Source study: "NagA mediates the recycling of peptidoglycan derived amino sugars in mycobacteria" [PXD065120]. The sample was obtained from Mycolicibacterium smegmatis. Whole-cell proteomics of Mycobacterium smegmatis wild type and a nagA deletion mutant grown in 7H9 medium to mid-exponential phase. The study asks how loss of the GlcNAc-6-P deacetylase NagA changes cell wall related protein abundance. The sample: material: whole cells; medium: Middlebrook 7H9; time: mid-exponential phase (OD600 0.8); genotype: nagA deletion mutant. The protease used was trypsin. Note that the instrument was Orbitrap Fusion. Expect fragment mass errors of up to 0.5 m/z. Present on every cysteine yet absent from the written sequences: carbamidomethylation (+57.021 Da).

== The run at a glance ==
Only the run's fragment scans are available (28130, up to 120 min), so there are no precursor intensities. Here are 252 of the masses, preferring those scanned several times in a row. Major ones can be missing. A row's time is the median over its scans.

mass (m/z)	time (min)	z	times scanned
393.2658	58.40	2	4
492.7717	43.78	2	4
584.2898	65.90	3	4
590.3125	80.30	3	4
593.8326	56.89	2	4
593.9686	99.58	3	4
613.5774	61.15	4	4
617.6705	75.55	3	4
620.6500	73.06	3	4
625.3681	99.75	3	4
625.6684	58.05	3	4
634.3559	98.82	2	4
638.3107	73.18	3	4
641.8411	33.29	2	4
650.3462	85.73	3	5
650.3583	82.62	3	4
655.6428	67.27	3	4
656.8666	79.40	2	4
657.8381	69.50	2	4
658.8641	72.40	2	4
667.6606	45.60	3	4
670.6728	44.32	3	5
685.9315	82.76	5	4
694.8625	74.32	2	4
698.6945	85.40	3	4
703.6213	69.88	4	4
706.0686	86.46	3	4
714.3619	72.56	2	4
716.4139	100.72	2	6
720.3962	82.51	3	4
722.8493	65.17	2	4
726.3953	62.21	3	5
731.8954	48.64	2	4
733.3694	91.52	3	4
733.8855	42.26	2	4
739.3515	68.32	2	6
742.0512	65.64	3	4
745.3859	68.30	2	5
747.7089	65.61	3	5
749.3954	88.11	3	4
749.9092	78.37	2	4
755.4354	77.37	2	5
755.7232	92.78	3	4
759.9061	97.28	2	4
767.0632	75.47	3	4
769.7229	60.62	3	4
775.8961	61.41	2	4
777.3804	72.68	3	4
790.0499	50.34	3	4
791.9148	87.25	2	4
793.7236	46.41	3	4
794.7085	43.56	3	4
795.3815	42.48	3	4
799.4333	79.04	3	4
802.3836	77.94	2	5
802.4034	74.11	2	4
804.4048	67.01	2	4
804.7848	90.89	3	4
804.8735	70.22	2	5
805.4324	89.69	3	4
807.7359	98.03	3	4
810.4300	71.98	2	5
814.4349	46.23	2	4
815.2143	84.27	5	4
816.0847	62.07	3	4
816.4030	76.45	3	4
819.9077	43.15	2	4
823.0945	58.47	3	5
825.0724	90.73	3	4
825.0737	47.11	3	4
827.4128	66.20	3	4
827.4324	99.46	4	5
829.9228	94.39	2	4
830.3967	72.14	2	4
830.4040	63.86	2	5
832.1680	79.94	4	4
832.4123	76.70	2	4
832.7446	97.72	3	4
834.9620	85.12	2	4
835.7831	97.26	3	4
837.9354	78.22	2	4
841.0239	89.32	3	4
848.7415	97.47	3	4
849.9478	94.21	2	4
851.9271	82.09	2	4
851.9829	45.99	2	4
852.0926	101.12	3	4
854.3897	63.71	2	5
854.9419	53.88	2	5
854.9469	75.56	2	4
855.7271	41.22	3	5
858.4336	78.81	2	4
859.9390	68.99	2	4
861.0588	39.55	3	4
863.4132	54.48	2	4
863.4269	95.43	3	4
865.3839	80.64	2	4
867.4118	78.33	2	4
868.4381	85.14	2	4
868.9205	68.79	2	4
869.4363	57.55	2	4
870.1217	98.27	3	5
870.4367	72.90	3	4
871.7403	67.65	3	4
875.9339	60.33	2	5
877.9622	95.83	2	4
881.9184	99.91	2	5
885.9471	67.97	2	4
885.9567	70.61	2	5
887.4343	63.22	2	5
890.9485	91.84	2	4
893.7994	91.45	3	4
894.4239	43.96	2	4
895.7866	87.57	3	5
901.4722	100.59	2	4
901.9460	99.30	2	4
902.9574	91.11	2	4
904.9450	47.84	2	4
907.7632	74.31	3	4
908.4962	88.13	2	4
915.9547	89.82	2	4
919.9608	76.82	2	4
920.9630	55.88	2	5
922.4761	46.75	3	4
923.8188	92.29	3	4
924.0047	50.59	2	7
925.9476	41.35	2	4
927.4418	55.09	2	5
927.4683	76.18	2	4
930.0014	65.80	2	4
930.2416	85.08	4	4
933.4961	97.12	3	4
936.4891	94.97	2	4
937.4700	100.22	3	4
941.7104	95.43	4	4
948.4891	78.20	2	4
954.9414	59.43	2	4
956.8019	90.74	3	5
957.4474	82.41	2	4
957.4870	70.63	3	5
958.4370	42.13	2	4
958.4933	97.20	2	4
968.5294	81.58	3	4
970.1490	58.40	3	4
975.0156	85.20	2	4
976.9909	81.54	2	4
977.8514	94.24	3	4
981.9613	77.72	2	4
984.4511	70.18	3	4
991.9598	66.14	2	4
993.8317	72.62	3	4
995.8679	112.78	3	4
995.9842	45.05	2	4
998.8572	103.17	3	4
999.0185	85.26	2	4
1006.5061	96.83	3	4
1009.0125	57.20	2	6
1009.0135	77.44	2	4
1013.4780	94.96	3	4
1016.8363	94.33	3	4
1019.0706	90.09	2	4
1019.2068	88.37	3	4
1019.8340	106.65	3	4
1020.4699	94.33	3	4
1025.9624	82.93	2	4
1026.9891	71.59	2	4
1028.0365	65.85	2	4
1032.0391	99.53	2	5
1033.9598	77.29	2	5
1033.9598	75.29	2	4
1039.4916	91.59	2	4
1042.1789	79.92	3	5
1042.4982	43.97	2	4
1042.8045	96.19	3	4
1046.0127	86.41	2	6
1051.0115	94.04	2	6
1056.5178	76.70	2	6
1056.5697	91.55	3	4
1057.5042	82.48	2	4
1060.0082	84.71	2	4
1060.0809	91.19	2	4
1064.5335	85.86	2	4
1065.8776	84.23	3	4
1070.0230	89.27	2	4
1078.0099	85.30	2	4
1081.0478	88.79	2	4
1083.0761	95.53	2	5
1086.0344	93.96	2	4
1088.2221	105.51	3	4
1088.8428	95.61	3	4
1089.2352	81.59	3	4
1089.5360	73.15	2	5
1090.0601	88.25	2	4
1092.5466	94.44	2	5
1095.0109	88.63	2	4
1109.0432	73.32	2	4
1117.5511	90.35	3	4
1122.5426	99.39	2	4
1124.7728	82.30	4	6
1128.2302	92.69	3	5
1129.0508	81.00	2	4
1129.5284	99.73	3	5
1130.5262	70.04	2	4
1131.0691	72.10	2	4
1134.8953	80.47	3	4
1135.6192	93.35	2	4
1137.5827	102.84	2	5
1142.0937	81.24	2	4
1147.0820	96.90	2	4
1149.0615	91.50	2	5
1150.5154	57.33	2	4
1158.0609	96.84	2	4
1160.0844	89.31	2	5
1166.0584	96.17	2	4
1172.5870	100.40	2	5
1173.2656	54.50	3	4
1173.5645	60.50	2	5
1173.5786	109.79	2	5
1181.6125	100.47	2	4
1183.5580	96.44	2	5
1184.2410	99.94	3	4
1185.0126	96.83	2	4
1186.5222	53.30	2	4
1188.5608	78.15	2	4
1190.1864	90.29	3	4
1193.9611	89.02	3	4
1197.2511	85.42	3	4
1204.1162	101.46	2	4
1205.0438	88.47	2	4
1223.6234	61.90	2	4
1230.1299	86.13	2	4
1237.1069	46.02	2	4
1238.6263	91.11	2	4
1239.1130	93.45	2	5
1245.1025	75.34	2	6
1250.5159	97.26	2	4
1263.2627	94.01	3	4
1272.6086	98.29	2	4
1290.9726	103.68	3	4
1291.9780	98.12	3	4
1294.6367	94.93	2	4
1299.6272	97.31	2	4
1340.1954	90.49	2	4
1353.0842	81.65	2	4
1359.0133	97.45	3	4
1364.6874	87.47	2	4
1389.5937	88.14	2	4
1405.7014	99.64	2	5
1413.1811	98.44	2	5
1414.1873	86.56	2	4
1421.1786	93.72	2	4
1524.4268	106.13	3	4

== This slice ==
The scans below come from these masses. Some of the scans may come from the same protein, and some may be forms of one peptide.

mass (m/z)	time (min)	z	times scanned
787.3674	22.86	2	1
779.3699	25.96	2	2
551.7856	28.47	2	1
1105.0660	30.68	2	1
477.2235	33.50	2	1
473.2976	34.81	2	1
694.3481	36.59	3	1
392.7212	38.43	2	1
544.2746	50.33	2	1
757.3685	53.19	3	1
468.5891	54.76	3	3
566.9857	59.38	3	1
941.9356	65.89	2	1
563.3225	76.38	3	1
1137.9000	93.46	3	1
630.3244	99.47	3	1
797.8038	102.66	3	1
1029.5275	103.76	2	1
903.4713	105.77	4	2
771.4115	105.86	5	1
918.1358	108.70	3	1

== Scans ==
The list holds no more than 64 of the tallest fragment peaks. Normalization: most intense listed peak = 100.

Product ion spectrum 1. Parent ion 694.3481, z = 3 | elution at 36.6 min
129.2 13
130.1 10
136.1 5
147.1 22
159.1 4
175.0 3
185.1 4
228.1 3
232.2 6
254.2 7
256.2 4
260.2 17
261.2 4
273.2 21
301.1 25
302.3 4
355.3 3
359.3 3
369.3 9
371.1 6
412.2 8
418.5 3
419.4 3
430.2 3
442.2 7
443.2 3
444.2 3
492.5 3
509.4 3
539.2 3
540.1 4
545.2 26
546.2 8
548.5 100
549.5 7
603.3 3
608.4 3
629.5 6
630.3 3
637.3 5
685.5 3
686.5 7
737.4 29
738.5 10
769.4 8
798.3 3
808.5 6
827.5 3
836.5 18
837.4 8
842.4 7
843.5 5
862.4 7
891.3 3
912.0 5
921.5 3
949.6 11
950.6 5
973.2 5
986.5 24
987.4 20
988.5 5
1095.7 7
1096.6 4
Best candidate: HYEDPSAADPRPSAVEVIK
Confidence: fairly high, 90%
From: Carbamoyl phosphate synthase large chain (carB, A0QWS5)
Annotated peaks: y1-18 = 129.2, Y immonium = 136.1, y1 = 147.1, y2 = 260.2, a2 or b4^2 = 273.2, b2 = 301.1, y3 = 359.3, b3-18 = 412.2, b3 = 430.2, b4 = 545.2, b4 M+1 = 546.2, y10^2 = 548.5, y8 = 842.4, y8 M+1 = 843.5, b9 = 986.5, y10 = 1095.7, y10 M+1 = 1096.6

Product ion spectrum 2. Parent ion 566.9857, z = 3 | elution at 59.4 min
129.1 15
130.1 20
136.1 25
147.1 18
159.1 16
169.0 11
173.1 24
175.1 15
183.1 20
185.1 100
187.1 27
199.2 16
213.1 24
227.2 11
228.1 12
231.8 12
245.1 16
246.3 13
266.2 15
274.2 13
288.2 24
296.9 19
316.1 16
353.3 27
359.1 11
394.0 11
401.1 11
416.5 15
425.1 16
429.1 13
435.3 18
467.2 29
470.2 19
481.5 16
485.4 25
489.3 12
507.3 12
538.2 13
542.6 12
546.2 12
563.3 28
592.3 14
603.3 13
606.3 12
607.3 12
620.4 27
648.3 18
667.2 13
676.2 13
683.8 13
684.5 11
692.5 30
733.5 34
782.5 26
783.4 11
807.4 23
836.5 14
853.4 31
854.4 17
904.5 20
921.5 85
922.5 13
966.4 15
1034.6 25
Best candidate: KHQLLLLADEIYDK
Confidence: high, 99%
From: Alanine aminotransferase (aspC, I7G268)
Annotated peaks: y1-18 = 129.1, y1-17 = 130.1, Y immonium = 136.1, y1 = 147.1, y3^2 = 213.1, b2 = 266.2, y3 = 425.1, b4-18 = 489.3, b4 = 507.3, y4 = 538.2, b5-17 = 603.3, b5 = 620.4, y5 = 667.2, b6 = 733.5, y6 = 782.5, y6 M+1 = 783.4, y7 = 853.4, y7 M+1 = 854.4, y8 = 966.4

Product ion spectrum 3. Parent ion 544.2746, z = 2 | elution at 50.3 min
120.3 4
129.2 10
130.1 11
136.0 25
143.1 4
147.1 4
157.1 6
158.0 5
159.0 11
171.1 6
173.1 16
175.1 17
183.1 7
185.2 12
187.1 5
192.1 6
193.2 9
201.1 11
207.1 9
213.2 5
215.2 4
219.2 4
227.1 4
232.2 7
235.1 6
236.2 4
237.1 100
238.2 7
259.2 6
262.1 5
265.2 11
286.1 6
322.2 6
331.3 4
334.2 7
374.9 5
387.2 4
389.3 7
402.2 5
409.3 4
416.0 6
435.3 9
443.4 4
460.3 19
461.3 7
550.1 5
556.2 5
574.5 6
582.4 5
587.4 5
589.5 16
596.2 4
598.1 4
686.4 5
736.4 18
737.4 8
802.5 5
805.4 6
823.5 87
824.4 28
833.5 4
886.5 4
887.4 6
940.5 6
Best candidate: TYSFEAITR
Confidence: high, 99%
From: HAD-superfamily protein hydrolase, subfamily protein IIA (MSMEG_2451, A0QV53)
Annotated peaks: Y immonium = 136.0, y1-18 = 157.1, y1 = 175.1, a2 = 237.1, y2-17 = 259.2, b2 = 265.2, b3-18 = 334.2, y3 = 389.3, y4 = 460.3, y4 M+1 = 461.3, y5 = 589.5, y6 = 736.4, y6 M+1 = 737.4, y7-18 = 805.4, y7 = 823.5, y7 M+1 = 824.4

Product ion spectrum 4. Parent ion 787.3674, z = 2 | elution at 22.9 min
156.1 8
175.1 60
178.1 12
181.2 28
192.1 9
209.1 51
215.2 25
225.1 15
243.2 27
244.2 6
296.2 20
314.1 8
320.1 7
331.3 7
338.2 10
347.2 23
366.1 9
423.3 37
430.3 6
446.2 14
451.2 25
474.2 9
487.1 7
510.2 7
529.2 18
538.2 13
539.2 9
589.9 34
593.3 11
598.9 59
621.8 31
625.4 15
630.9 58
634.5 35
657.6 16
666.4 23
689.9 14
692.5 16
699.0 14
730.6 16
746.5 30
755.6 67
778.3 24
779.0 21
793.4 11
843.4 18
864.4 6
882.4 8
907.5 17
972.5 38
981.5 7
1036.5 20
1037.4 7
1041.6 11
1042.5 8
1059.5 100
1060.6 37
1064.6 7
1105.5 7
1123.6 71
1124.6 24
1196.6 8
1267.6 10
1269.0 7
Best candidate: IEAHSENTVM[Oxidation]VGDR
Confidence: high, 99%
From: HAD-superfamily protein hydrolase, subfamily protein IIA (MSMEG_2451, A0QV53)
Annotated peaks: y1 = 175.1, a2 = 215.2, b2-18 = 225.1, b2 = 243.2, b3-18 = 296.2, b3 = 314.1, y3 = 347.2, a4 = 423.3, y4 = 446.2, b4 = 451.2, b5 = 538.2, y5 = 593.3, y11^2 = 630.9, y12^2 = 666.4, y6 = 692.5, parent-18^2 = 778.3, y7 = 793.4, b8-18 = 864.4, b8 = 882.4, y8 = 907.5, b9 = 981.5, y9 = 1036.5, y9 M+1 = 1037.4, y10-18 = 1105.5, y10 = 1123.6, y10 M+1 = 1124.6, b12-17 = 1267.6

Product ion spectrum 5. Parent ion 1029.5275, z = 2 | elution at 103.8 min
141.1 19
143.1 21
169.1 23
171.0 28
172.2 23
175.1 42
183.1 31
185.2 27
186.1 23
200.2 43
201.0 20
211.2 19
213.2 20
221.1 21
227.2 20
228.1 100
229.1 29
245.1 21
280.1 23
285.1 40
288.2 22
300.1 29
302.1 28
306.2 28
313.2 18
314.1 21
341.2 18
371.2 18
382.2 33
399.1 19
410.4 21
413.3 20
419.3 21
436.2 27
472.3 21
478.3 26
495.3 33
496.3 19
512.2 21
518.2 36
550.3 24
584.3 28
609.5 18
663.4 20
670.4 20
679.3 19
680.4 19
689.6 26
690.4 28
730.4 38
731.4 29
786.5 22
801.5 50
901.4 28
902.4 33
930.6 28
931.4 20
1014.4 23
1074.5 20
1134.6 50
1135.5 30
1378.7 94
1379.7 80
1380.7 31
Best candidate: LNIGNPAPFGFEAPDVIMR
Confidence: high, 99%
From: Alanine aminotransferase (aspC, I7G268)
Annotated peaks: y1 = 175.1, a2 = 200.2, b2-17 = 211.2, b2 = 228.1, y2-18 = 288.2, y2 = 306.2, a3 = 313.2, b3 = 341.2, y3 = 419.3, b5-17 = 495.3, b5 = 512.2, y4 = 518.2, b6 = 609.5, b7-17 = 663.4, b7 = 680.4, y6 = 730.4, y7 = 801.5, y8 = 930.6, y8 M+1 = 931.4, y10 = 1134.6, y10 M+1 = 1135.5, y12 = 1378.7, y12 M+1 = 1379.7

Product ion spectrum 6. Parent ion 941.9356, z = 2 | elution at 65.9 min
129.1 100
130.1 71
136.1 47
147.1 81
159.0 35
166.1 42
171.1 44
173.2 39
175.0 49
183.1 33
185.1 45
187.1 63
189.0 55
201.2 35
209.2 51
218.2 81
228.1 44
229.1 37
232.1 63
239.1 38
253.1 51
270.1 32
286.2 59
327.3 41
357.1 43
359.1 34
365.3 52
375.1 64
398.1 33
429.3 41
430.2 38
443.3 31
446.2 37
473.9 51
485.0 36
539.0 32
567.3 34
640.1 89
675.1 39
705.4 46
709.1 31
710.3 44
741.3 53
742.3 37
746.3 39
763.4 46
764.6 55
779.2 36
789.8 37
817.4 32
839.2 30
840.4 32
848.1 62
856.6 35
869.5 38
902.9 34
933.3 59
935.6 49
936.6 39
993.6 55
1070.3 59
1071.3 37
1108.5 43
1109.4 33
Best candidate: STGEVMGIDHDFGTAFAK
Confidence: high, 99%
From: Carbamoyl phosphate synthase large chain (carB, A0QWS5)
Annotated peaks: y1 = 147.1, b2 = 189.0, y2 = 218.2, b4-18 = 357.1, y3 = 365.3, b4 = 375.1, y13^2 = 705.4, y7 = 741.3, y16^2 = 848.1, y9 = 993.6, y10 = 1108.5, y10 M+1 = 1109.4

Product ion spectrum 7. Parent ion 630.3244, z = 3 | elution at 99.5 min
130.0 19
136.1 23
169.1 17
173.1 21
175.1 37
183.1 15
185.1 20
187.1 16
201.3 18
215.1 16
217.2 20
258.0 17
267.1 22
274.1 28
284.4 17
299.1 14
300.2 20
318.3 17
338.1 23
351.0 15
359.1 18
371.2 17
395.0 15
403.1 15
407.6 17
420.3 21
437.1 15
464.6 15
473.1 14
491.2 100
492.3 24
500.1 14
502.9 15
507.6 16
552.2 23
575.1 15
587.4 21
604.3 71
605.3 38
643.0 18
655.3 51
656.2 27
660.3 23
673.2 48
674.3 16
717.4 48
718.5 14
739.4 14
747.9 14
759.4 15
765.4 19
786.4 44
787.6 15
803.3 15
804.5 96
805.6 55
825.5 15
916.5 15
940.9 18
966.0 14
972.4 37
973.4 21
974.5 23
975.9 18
Best candidate: EHATSFIEGISLLANMR
Confidence: high, 99%
From: Alanine aminotransferase (aspC, I7G268)
Annotated peaks: y1 = 175.1, b2 = 267.1, b3 = 338.1, y3 = 420.3, y4 = 491.2, y4 M+1 = 492.3, y10^2 = 552.2, y5 = 604.3, b6-18 = 655.3, b6-18 M+1 = 656.2, b6 = 673.2, b6 M+1 = 674.3, y6 = 717.4, y6 M+1 = 718.5, b7 = 786.4, b7 M+1 = 787.6, y7 = 804.5, y7 M+1 = 805.6, b9 = 972.4, b9 M+1 = 973.4, y9 = 974.5

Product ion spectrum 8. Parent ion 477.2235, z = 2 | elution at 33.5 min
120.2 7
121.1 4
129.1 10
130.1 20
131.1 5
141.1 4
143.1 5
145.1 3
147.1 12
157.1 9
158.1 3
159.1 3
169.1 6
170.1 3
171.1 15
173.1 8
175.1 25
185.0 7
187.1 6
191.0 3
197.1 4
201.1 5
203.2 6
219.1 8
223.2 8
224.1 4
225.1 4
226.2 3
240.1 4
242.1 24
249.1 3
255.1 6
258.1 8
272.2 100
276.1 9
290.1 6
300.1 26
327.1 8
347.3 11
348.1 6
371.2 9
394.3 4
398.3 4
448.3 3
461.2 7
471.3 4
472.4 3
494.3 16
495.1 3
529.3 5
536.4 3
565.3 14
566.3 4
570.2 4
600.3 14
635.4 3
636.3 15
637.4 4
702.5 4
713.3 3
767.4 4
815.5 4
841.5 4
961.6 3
Best candidate: EGMAAFAEK
Confidence: high, 99%
From: Probable enoyl-CoA hydratase echA8 (MSMEG_5277, A0R2Y5)
Annotated peaks: F immonium = 120.2, y1-18 = 129.1, y1-17 = 130.1, y1 = 147.1, b2-18 = 169.1, b2 = 187.1, y2-18 = 258.1, y2 = 276.1, a3 = 290.1, b3-18 = 300.1, y3 = 347.3, b4-18 = 371.2, y4 = 494.3, y5 = 565.3, y5 M+1 = 566.3, y6 = 636.3, y6 M+1 = 637.4, y7 = 767.4

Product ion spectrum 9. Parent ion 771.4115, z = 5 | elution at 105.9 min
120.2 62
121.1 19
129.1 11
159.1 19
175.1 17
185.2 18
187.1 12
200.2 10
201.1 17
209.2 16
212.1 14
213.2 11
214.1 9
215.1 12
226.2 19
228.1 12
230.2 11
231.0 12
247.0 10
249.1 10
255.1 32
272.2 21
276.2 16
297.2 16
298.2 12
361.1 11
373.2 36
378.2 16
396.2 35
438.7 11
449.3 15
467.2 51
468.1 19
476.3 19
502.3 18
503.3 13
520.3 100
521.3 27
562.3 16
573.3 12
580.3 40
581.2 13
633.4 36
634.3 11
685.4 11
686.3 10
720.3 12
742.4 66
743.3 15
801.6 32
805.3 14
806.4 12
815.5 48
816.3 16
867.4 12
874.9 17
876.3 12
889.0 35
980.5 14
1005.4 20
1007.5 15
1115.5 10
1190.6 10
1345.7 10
Best candidate: EEHALPGAAEFLQTLVDKERPFLVLTNNSIFTPR
Confidence: fairly high, 90%
From: HAD-superfamily protein hydrolase, subfamily protein IIA (MSMEG_2451, A0QV53)
Annotated peaks: F immonium = 120.2, y1 = 175.1, y3^2 = 187.1, a2 = 231.0, y2-17 = 255.1, y2 = 272.2, y3 = 373.2, b3-18 = 378.2, b3 = 396.2, b9^2 = 438.7, b4-18 = 449.3, b4 = 467.2, b4 M+1 = 468.1, y4-18 = 502.3, y4 = 520.3, y4 M+1 = 521.3, b5-18 = 562.3, b5 = 580.3, b5 M+1 = 581.2, y5 = 633.4, y5 M+1 = 634.3, y6 = 720.3, b8 = 805.3, b10 = 1005.4, b27^3 or y17-18^2 = 1007.5

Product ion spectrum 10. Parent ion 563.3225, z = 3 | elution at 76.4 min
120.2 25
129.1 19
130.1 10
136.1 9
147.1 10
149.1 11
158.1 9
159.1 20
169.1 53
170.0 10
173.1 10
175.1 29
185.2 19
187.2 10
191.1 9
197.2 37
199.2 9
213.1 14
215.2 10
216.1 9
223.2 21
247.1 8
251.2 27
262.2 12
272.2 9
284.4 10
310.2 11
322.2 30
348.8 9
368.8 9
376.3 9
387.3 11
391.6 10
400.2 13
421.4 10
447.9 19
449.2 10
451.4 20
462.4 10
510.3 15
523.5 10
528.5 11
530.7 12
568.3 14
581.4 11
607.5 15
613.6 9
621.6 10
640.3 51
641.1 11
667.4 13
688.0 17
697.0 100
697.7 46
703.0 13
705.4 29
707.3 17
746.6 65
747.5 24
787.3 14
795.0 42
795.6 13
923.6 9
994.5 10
Best candidate: VPVLTFERPVVEFR
Confidence: high, 99%
From: GCN5-related N-acetyltransferase (MSMEG_5221, A0R2S9)
Annotated peaks: F immonium = 120.2, y1-17 = 158.1, a2 = 169.1, y1 = 175.1, b2 = 197.2, y2 = 322.2, b5 = 510.3, y10^2 = 640.3, y11^2 = 697.0, y12^2 = 746.6, y13^2 = 795.0

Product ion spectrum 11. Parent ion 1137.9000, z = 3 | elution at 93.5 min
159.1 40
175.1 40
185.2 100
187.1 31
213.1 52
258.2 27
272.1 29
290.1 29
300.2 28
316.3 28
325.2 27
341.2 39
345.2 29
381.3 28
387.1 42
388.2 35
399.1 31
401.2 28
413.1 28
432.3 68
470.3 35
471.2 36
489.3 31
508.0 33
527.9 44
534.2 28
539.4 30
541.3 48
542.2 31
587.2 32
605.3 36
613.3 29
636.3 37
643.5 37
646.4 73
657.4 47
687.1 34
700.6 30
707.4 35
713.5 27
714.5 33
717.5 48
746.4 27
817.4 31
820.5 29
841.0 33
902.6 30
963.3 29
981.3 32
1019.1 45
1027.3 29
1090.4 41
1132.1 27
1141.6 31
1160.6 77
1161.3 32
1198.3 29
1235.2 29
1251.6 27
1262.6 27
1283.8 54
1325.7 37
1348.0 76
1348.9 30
Best candidate: DAEAFALGTTDPAVQEYGHLPLTHYTPEIVR
Confidence: high, 99%
From: GCN5-related N-acetyltransferase (MSMEG_5221, A0R2S9)
Annotated peaks: a2 = 159.1, y1 = 175.1, b2 = 187.1, b4 = 387.1, b5 = 534.2, b6-18 = 587.2, b6 = 605.3, y5 = 613.3, y6 = 714.5, y16^2 = 963.3, y17^2 = 1027.3, parent-18^3 = 1132.1, y20^2 = 1160.6, y11 = 1325.7, y24^2 = 1348.0

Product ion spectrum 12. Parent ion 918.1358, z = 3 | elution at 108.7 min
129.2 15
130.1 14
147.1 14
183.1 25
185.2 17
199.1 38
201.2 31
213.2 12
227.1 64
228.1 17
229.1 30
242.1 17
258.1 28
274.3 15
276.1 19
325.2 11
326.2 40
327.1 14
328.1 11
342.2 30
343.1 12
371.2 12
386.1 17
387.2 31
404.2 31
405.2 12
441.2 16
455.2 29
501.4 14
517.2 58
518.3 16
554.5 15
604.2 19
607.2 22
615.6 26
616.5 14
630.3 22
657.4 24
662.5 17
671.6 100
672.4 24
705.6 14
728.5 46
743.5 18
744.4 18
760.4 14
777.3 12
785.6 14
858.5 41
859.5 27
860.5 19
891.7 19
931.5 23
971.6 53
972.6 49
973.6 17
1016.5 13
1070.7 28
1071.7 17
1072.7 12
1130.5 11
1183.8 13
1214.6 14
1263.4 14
Best candidate: LDPEVYDIHDDEQLVLDLLLQEK
Confidence: high, 99%
From: Alanine aminotransferase (aspC, I7G268)
Annotated peaks: y1 = 147.1, a2 = 201.2, b2 = 229.1, y2-18 = 258.1, y2 = 276.1, b3 = 326.2, y3 = 404.2, y3 M+1 = 405.2, b4 = 455.2, y4 = 517.2, y4 M+1 = 518.3, y5 = 630.3, y6 = 743.5, b13^2 = 785.6, y7 = 858.5, y7 M+1 = 859.5, b15^2 = 891.7, y8 = 971.6, y9 = 1070.7, y9 M+1 = 1071.7, y10 = 1183.8, y20^2 = 1214.6

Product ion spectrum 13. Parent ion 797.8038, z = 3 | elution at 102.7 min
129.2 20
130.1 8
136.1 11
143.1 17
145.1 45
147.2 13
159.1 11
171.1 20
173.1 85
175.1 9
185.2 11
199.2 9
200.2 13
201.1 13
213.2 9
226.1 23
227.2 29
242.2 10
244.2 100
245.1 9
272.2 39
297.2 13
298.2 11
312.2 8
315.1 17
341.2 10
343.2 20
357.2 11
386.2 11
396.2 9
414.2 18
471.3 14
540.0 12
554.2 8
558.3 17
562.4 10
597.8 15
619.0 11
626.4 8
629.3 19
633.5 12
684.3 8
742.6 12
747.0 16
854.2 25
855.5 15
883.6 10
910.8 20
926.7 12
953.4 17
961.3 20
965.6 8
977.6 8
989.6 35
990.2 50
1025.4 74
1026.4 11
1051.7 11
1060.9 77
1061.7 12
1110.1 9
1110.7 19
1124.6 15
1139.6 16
Best candidate: TAVAAGTLLTRPDVVALIASGGLPK
Confidence: high, 99%
From: Cyclic pyranopterin monophosphate synthase (moaC, A0R448)
Annotated peaks: a2 = 145.1, y1 = 147.2, b2 = 173.1, y2-18 = 226.1, y2 = 244.2, b3 = 272.2, a4 or y7^2 = 315.1, b4 = 343.2, y3 = 357.2, b5-18 or y4-18 = 396.2, b5 or y4 = 414.2, y5 or b6 = 471.3, y6 = 558.3, y7 = 629.3, y15^2 = 747.0, y17^2 = 854.2, y18^2 = 910.8, y10 = 926.7, y19^2 or b20^2 = 961.3, y20^2 or b21^2 = 989.6, y21^2 = 1025.4, y22^2 = 1060.9, y23^2 = 1110.1, y12 = 1124.6

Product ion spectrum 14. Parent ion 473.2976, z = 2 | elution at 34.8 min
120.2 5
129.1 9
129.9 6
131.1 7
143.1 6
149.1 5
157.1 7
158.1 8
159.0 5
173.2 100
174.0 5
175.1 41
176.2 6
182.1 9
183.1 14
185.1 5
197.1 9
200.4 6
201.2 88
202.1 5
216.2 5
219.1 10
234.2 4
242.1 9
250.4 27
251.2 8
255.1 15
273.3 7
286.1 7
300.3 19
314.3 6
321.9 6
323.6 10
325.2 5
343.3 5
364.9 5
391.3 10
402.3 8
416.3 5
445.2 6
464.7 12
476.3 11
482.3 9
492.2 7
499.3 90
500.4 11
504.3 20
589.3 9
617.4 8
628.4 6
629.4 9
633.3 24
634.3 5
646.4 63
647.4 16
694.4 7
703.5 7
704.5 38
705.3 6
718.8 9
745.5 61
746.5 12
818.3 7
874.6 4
Best candidate: SLVFPVKR
Confidence: high, 99%
From: Carbamoyl phosphate synthase large chain (carB, A0QWS5)
Annotated peaks: F immonium = 120.2, y1-18 = 157.1, y1-17 = 158.1, a2 = 173.2, y1 = 175.1, b2-18 = 183.1, b2 = 201.2, y4^2 = 250.4, y2-17 = 286.1, b3 = 300.3, y5^2 = 323.6, y3 = 402.3, y4-17 = 482.3, y4 = 499.3, y4 M+1 = 500.4, y5-18 = 628.4, y5-17 = 629.4, y5 = 646.4, y5 M+1 = 647.4, y6 = 745.5, y6 M+1 = 746.5

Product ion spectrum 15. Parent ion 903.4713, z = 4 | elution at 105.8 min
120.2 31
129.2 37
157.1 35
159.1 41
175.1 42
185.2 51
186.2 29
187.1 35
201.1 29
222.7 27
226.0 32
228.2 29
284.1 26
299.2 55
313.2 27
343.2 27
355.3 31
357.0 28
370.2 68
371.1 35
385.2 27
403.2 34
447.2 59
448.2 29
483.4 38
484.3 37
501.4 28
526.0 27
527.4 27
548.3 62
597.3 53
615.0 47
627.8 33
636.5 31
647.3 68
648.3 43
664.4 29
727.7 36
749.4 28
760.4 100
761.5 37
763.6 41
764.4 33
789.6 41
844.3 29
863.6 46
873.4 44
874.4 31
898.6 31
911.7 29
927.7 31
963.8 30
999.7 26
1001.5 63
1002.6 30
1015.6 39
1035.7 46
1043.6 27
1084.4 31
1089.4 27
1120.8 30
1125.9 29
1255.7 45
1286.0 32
Best candidate: ALNALNSQVMTEVTAAAAELDKDPGVGAIIVTGNEK
Confidence: high, 99%
From: Probable enoyl-CoA hydratase echA8 (MSMEG_5277, A0R2Y5)
Annotated peaks: a2 = 157.1, b2 = 185.2, b3 = 299.2, b4 = 370.2, y4 = 447.2, b5 = 483.4, y10^2 = 501.4, y5 = 548.3, b6 = 597.3, y6 = 647.3, y15^2 = 749.4, y7 = 760.4, y7 M+1 = 761.5, y17^2 = 863.6, y8 = 873.4, y8 M+1 = 874.4, y19^2 = 963.8, y10 = 1001.5, y10 M+1 = 1002.6, y31^3 = 1043.6, y23^2 = 1120.8

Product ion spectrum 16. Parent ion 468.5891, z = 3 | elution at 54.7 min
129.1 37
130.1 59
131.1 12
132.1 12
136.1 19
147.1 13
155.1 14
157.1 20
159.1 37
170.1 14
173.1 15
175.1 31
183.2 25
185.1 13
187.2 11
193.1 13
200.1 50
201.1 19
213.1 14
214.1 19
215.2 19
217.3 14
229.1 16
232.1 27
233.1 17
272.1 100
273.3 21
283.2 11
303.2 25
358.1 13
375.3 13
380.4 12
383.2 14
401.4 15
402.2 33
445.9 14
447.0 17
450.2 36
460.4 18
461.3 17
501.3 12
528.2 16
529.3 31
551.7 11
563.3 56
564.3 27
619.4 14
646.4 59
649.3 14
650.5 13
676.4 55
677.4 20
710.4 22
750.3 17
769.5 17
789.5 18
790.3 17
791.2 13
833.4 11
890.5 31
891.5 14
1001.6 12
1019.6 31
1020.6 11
Best candidate: IDGVETIFKEPR
Confidence: high, 99%
From: Cytochrome bc1 complex Rieske iron-sulfur subunit (qcrA, I7GD61)
Annotated peaks: y1-18 = 157.1, y1 = 175.1, b2 = 229.1, y2 = 272.1, y3-18 = 383.2, y7^2 = 445.9, y4 = 529.3, y5 = 676.4, y5 M+1 = 677.4, b7-18 = 710.4, y6 = 789.5, y7 = 890.5, y7 M+1 = 891.5, y8 = 1019.6, y8 M+1 = 1020.6

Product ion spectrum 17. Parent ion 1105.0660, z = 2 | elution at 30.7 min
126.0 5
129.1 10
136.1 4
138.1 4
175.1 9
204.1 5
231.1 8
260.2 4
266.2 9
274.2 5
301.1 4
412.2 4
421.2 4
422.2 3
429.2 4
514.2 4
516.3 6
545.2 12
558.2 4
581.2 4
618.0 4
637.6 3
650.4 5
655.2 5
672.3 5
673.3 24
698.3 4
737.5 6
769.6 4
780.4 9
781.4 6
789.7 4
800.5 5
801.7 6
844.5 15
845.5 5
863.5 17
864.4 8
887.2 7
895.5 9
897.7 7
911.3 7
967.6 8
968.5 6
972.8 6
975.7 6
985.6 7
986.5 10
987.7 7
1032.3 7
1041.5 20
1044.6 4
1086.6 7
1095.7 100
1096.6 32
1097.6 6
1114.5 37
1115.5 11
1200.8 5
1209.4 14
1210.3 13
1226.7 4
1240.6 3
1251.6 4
Against scan 1, the neutral mass is about 128.09 Da heavier. The peaks in common include scan 1's y2 and y10. Shifted by that mass: scan 1's b2 to 429.2 (b3 here), b3 to 558.2 (b4 here), b4 to 673.3 (b5 here), b9 to 1114.5 (b10 here).
Best candidate: KHYEDPSAADPRPSAVEVIK
Confidence: fairly high, 90%
From: Carbamoyl phosphate synthase large chain (carB, A0QWS5)
Annotated peaks: y1-18 = 129.1, Y immonium = 136.1, y2 = 260.2, b2 = 266.2, b3-17 = 412.2, b3 = 429.2, b4 = 558.2, b5-18 = 655.2, b5 = 673.3, b8-17 = 911.3, y19^2 = 1041.5, y10 = 1095.7, b10 = 1114.5, b10 M+1 = 1115.5

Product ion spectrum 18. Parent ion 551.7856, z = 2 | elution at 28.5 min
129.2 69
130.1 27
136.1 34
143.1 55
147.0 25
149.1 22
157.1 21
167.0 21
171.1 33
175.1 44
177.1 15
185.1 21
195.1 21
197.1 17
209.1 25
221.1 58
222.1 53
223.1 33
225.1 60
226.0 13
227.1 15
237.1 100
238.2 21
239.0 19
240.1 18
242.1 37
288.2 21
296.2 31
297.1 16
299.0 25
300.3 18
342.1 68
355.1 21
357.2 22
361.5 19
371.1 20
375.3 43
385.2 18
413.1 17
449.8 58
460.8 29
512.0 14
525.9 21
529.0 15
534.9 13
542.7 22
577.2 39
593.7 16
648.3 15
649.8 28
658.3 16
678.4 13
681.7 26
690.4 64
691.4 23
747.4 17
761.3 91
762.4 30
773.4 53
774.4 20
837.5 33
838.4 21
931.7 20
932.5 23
Best candidate: FGHALSDVTR
Confidence: high, 99%
From: Transcriptional regulator, ArsR family (MSMEI_5453, I7FST1)
Annotated peaks: y1-18 = 157.1, y1 = 175.1, a2 = 177.1, b3 = 342.1, y3 = 375.3, a4 = 385.2, b4 = 413.1, y8^2 = 449.8, parent-18^2 = 542.7, y5 = 577.2, y6 = 690.4, y6 M+1 = 691.4, y7 = 761.3, y7 M+1 = 762.4

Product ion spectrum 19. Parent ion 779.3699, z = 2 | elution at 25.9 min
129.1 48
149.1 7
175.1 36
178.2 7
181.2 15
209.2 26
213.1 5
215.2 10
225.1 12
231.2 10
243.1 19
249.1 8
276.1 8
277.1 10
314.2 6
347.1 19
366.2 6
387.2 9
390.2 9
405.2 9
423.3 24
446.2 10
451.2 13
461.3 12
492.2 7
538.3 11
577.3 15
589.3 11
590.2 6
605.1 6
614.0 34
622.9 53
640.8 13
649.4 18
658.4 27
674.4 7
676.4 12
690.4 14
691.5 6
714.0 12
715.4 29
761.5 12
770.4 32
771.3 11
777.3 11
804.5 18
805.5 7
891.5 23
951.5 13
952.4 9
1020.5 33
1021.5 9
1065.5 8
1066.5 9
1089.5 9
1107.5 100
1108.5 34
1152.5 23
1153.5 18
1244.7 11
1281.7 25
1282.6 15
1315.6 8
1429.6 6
Against scan 4, this peptide measures about 15.99 Da lighter. The peaks in common include that scan's b2, b3, b4, b5, y1, y3 and y4. Moved by the same mass: that scan's y5 to 577.3, y6 to 676.4, y7 to 777.3, y8 to 891.5, y9 to 1020.5.
Best candidate: IEAHSENTVMVGDR
Confidence: high, 99%
From: HAD-superfamily protein hydrolase, subfamily protein IIA (MSMEG_2451, A0QV53)
Annotated peaks: y1 = 175.1, a2 = 215.2, b2-18 = 225.1, b2 = 243.1, b3 = 314.2, y3 = 347.1, a4 = 423.3, y4 = 446.2, b4 = 451.2, b5 = 538.3, y5 = 577.3, y11-18^2 = 614.0, y11^2 = 622.9, y12-18^2 or b6-18 = 649.4, y12^2 = 658.4, y6 = 676.4, y13-18^2 = 714.0, parent-18^2 = 770.4, y7 = 777.3, y8 = 891.5, y9 = 1020.5, y9 M+1 = 1021.5, y10-18 = 1089.5, y10 = 1107.5, y10 M+1 = 1108.5, y11 = 1244.7, y12 = 1315.6

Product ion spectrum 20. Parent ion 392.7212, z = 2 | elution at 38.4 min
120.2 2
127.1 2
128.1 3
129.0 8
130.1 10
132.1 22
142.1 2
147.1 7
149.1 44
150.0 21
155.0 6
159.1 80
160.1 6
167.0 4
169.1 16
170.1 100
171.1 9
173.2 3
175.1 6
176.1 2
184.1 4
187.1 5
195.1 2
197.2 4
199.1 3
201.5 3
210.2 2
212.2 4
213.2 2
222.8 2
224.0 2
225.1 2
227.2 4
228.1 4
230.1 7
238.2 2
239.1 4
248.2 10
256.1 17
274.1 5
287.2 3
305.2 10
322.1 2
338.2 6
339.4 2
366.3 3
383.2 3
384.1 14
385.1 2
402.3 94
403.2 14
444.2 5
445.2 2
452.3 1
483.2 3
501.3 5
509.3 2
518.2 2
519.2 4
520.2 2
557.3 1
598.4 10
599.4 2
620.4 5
Best candidate: WPVPGTK
Confidence: high, 99%
From: Cytochrome bc1 complex Rieske iron-sulfur subunit (qcrA, I7GD61)
Annotated peaks: y1-18 = 129.0, y1-17 = 130.1, y1 = 147.1, y2 = 248.2, a2 = 256.1, y3-18 = 287.2, y3 = 305.2, b3 = 383.2, y4 = 402.3, y4 M+1 = 403.2, y5 = 501.3, a5 = 509.3, b5-18 = 519.2, y6 = 598.4, y6 M+1 = 599.4, b6-18 = 620.4

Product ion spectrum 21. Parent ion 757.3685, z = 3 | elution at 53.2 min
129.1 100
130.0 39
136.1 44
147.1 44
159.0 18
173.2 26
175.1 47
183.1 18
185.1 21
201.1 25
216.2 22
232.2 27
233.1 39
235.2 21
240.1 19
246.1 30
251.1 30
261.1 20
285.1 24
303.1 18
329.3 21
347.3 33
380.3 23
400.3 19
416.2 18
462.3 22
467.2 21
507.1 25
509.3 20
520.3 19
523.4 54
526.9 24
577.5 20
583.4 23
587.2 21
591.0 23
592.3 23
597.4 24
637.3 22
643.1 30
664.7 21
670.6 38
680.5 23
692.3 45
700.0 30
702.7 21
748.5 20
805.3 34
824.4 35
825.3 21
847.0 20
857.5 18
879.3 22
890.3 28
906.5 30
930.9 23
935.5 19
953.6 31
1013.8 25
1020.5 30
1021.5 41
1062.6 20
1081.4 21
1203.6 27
Best candidate: LFHSAFATADQKEGMAAFAEK
Confidence: fairly high, 90%
From: Probable enoyl-CoA hydratase echA8 (MSMEG_5277, A0R2Y5)
Annotated peaks: y1-18 = 129.1, y1 = 147.1, a2 = 233.1, b2 = 261.1, y3-18 = 329.3, y3 = 347.3, b3-18 = 380.3, y15^3 = 523.4, y8 = 824.4, y8 M+1 = 825.3, b8-18 = 857.5, y9-18 = 935.5, y9 = 953.6, b20^2 = 1062.6, y10 = 1081.4

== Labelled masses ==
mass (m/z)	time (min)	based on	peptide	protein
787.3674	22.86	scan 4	IEAHSENTVM[Oxidation]VGDR	HAD-superfamily protein hydrolase, subfamily protein IIA (A0QV53)
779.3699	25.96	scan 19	IEAHSENTVMVGDR	HAD-superfamily protein hydrolase, subfamily protein IIA (A0QV53)
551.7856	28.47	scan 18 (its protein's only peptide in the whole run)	FGHALSDVTR	Transcriptional regulator, ArsR family (I7FST1) (rests on one peptide)
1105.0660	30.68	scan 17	KHYEDPSAADPRPSAVEVIK	carB
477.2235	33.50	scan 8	EGMAAFAEK	Probable enoyl-CoA hydratase echA8 (A0R2Y5)
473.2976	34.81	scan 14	SLVFPVKR	carB
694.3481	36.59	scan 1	HYEDPSAADPRPSAVEVIK	carB
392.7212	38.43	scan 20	WPVPGTK	qcrA
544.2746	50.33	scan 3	TYSFEAITR	HAD-superfamily protein hydrolase, subfamily protein IIA (A0QV53)
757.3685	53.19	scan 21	LFHSAFATADQKEGMAAFAEK	Probable enoyl-CoA hydratase echA8 (A0R2Y5)
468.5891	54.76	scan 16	IDGVETIFKEPR	qcrA
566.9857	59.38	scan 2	KHQLLLLADEIYDK	aspC
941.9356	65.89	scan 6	STGEVMGIDHDFGTAFAK	carB
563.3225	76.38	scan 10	VPVLTFERPVVEFR	GCN5-related N-acetyltransferase (A0R2S9)
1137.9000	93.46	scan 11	DAEAFALGTTDPAVQEYGHLPLTHYTPEIVR	GCN5-related N-acetyltransferase (A0R2S9)
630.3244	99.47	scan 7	EHATSFIEGISLLANMR	aspC
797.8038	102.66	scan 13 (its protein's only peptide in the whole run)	TAVAAGTLLTRPDVVALIASGGLPK	moaC (rests on one peptide)
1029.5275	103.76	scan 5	LNIGNPAPFGFEAPDVIMR	aspC
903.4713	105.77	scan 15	ALNALNSQVMTEVTAAAAELDKDPGVGAIIVTGNEK	Probable enoyl-CoA hydratase echA8 (A0R2Y5)
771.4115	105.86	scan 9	EEHALPGAAEFLQTLVDKERPFLVLTNNSIFTPR	HAD-superfamily protein hydrolase, subfamily protein IIA (A0QV53)
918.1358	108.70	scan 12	LDPEVYDIHDDEQLVLDLLLQEK	aspC

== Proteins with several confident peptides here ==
- Scans 1, 6, 14 and 17: 4 peptides of Carbamoyl phosphate synthase large chain (carB, A0QWS5). These scans cover residues 942-959, 985-992 and 1022-1041 of its 1115 residues.
- Scans 2, 5, 7 and 12: 4 peptides of Alanine aminotransferase (aspC, I7G268). These scans cover residues 63-81, 225-238, 285-301 and 364-386 of its 430 residues.
- Scans 3, 4, 9 and 19: 3 peptides of HAD-superfamily protein hydrolase, subfamily protein IIA (MSMEG_2451, A0QV53). These scans cover residues 20-53, 125-133 and 196-209 of its 258 residues.
- Scans 8, 15 and 21: 3 peptides of Probable enoyl-CoA hydratase echA8 (MSMEG_5277, A0R2Y5). These scans cover residues 25-60 and 230-250 of its 258 residues.
- Scans 10 and 11: 2 peptides of GCN5-related N-acetyltransferase (MSMEG_5221, A0R2S9). These scans cover residues 23-53 and 168-181 of its 184 residues.
- Scans 16 and 20: 2 peptides of Cytochrome bc1 complex Rieske iron-sulfur subunit (qcrA, I7GD61). These scans cover residues 62-80 of its 421 residues.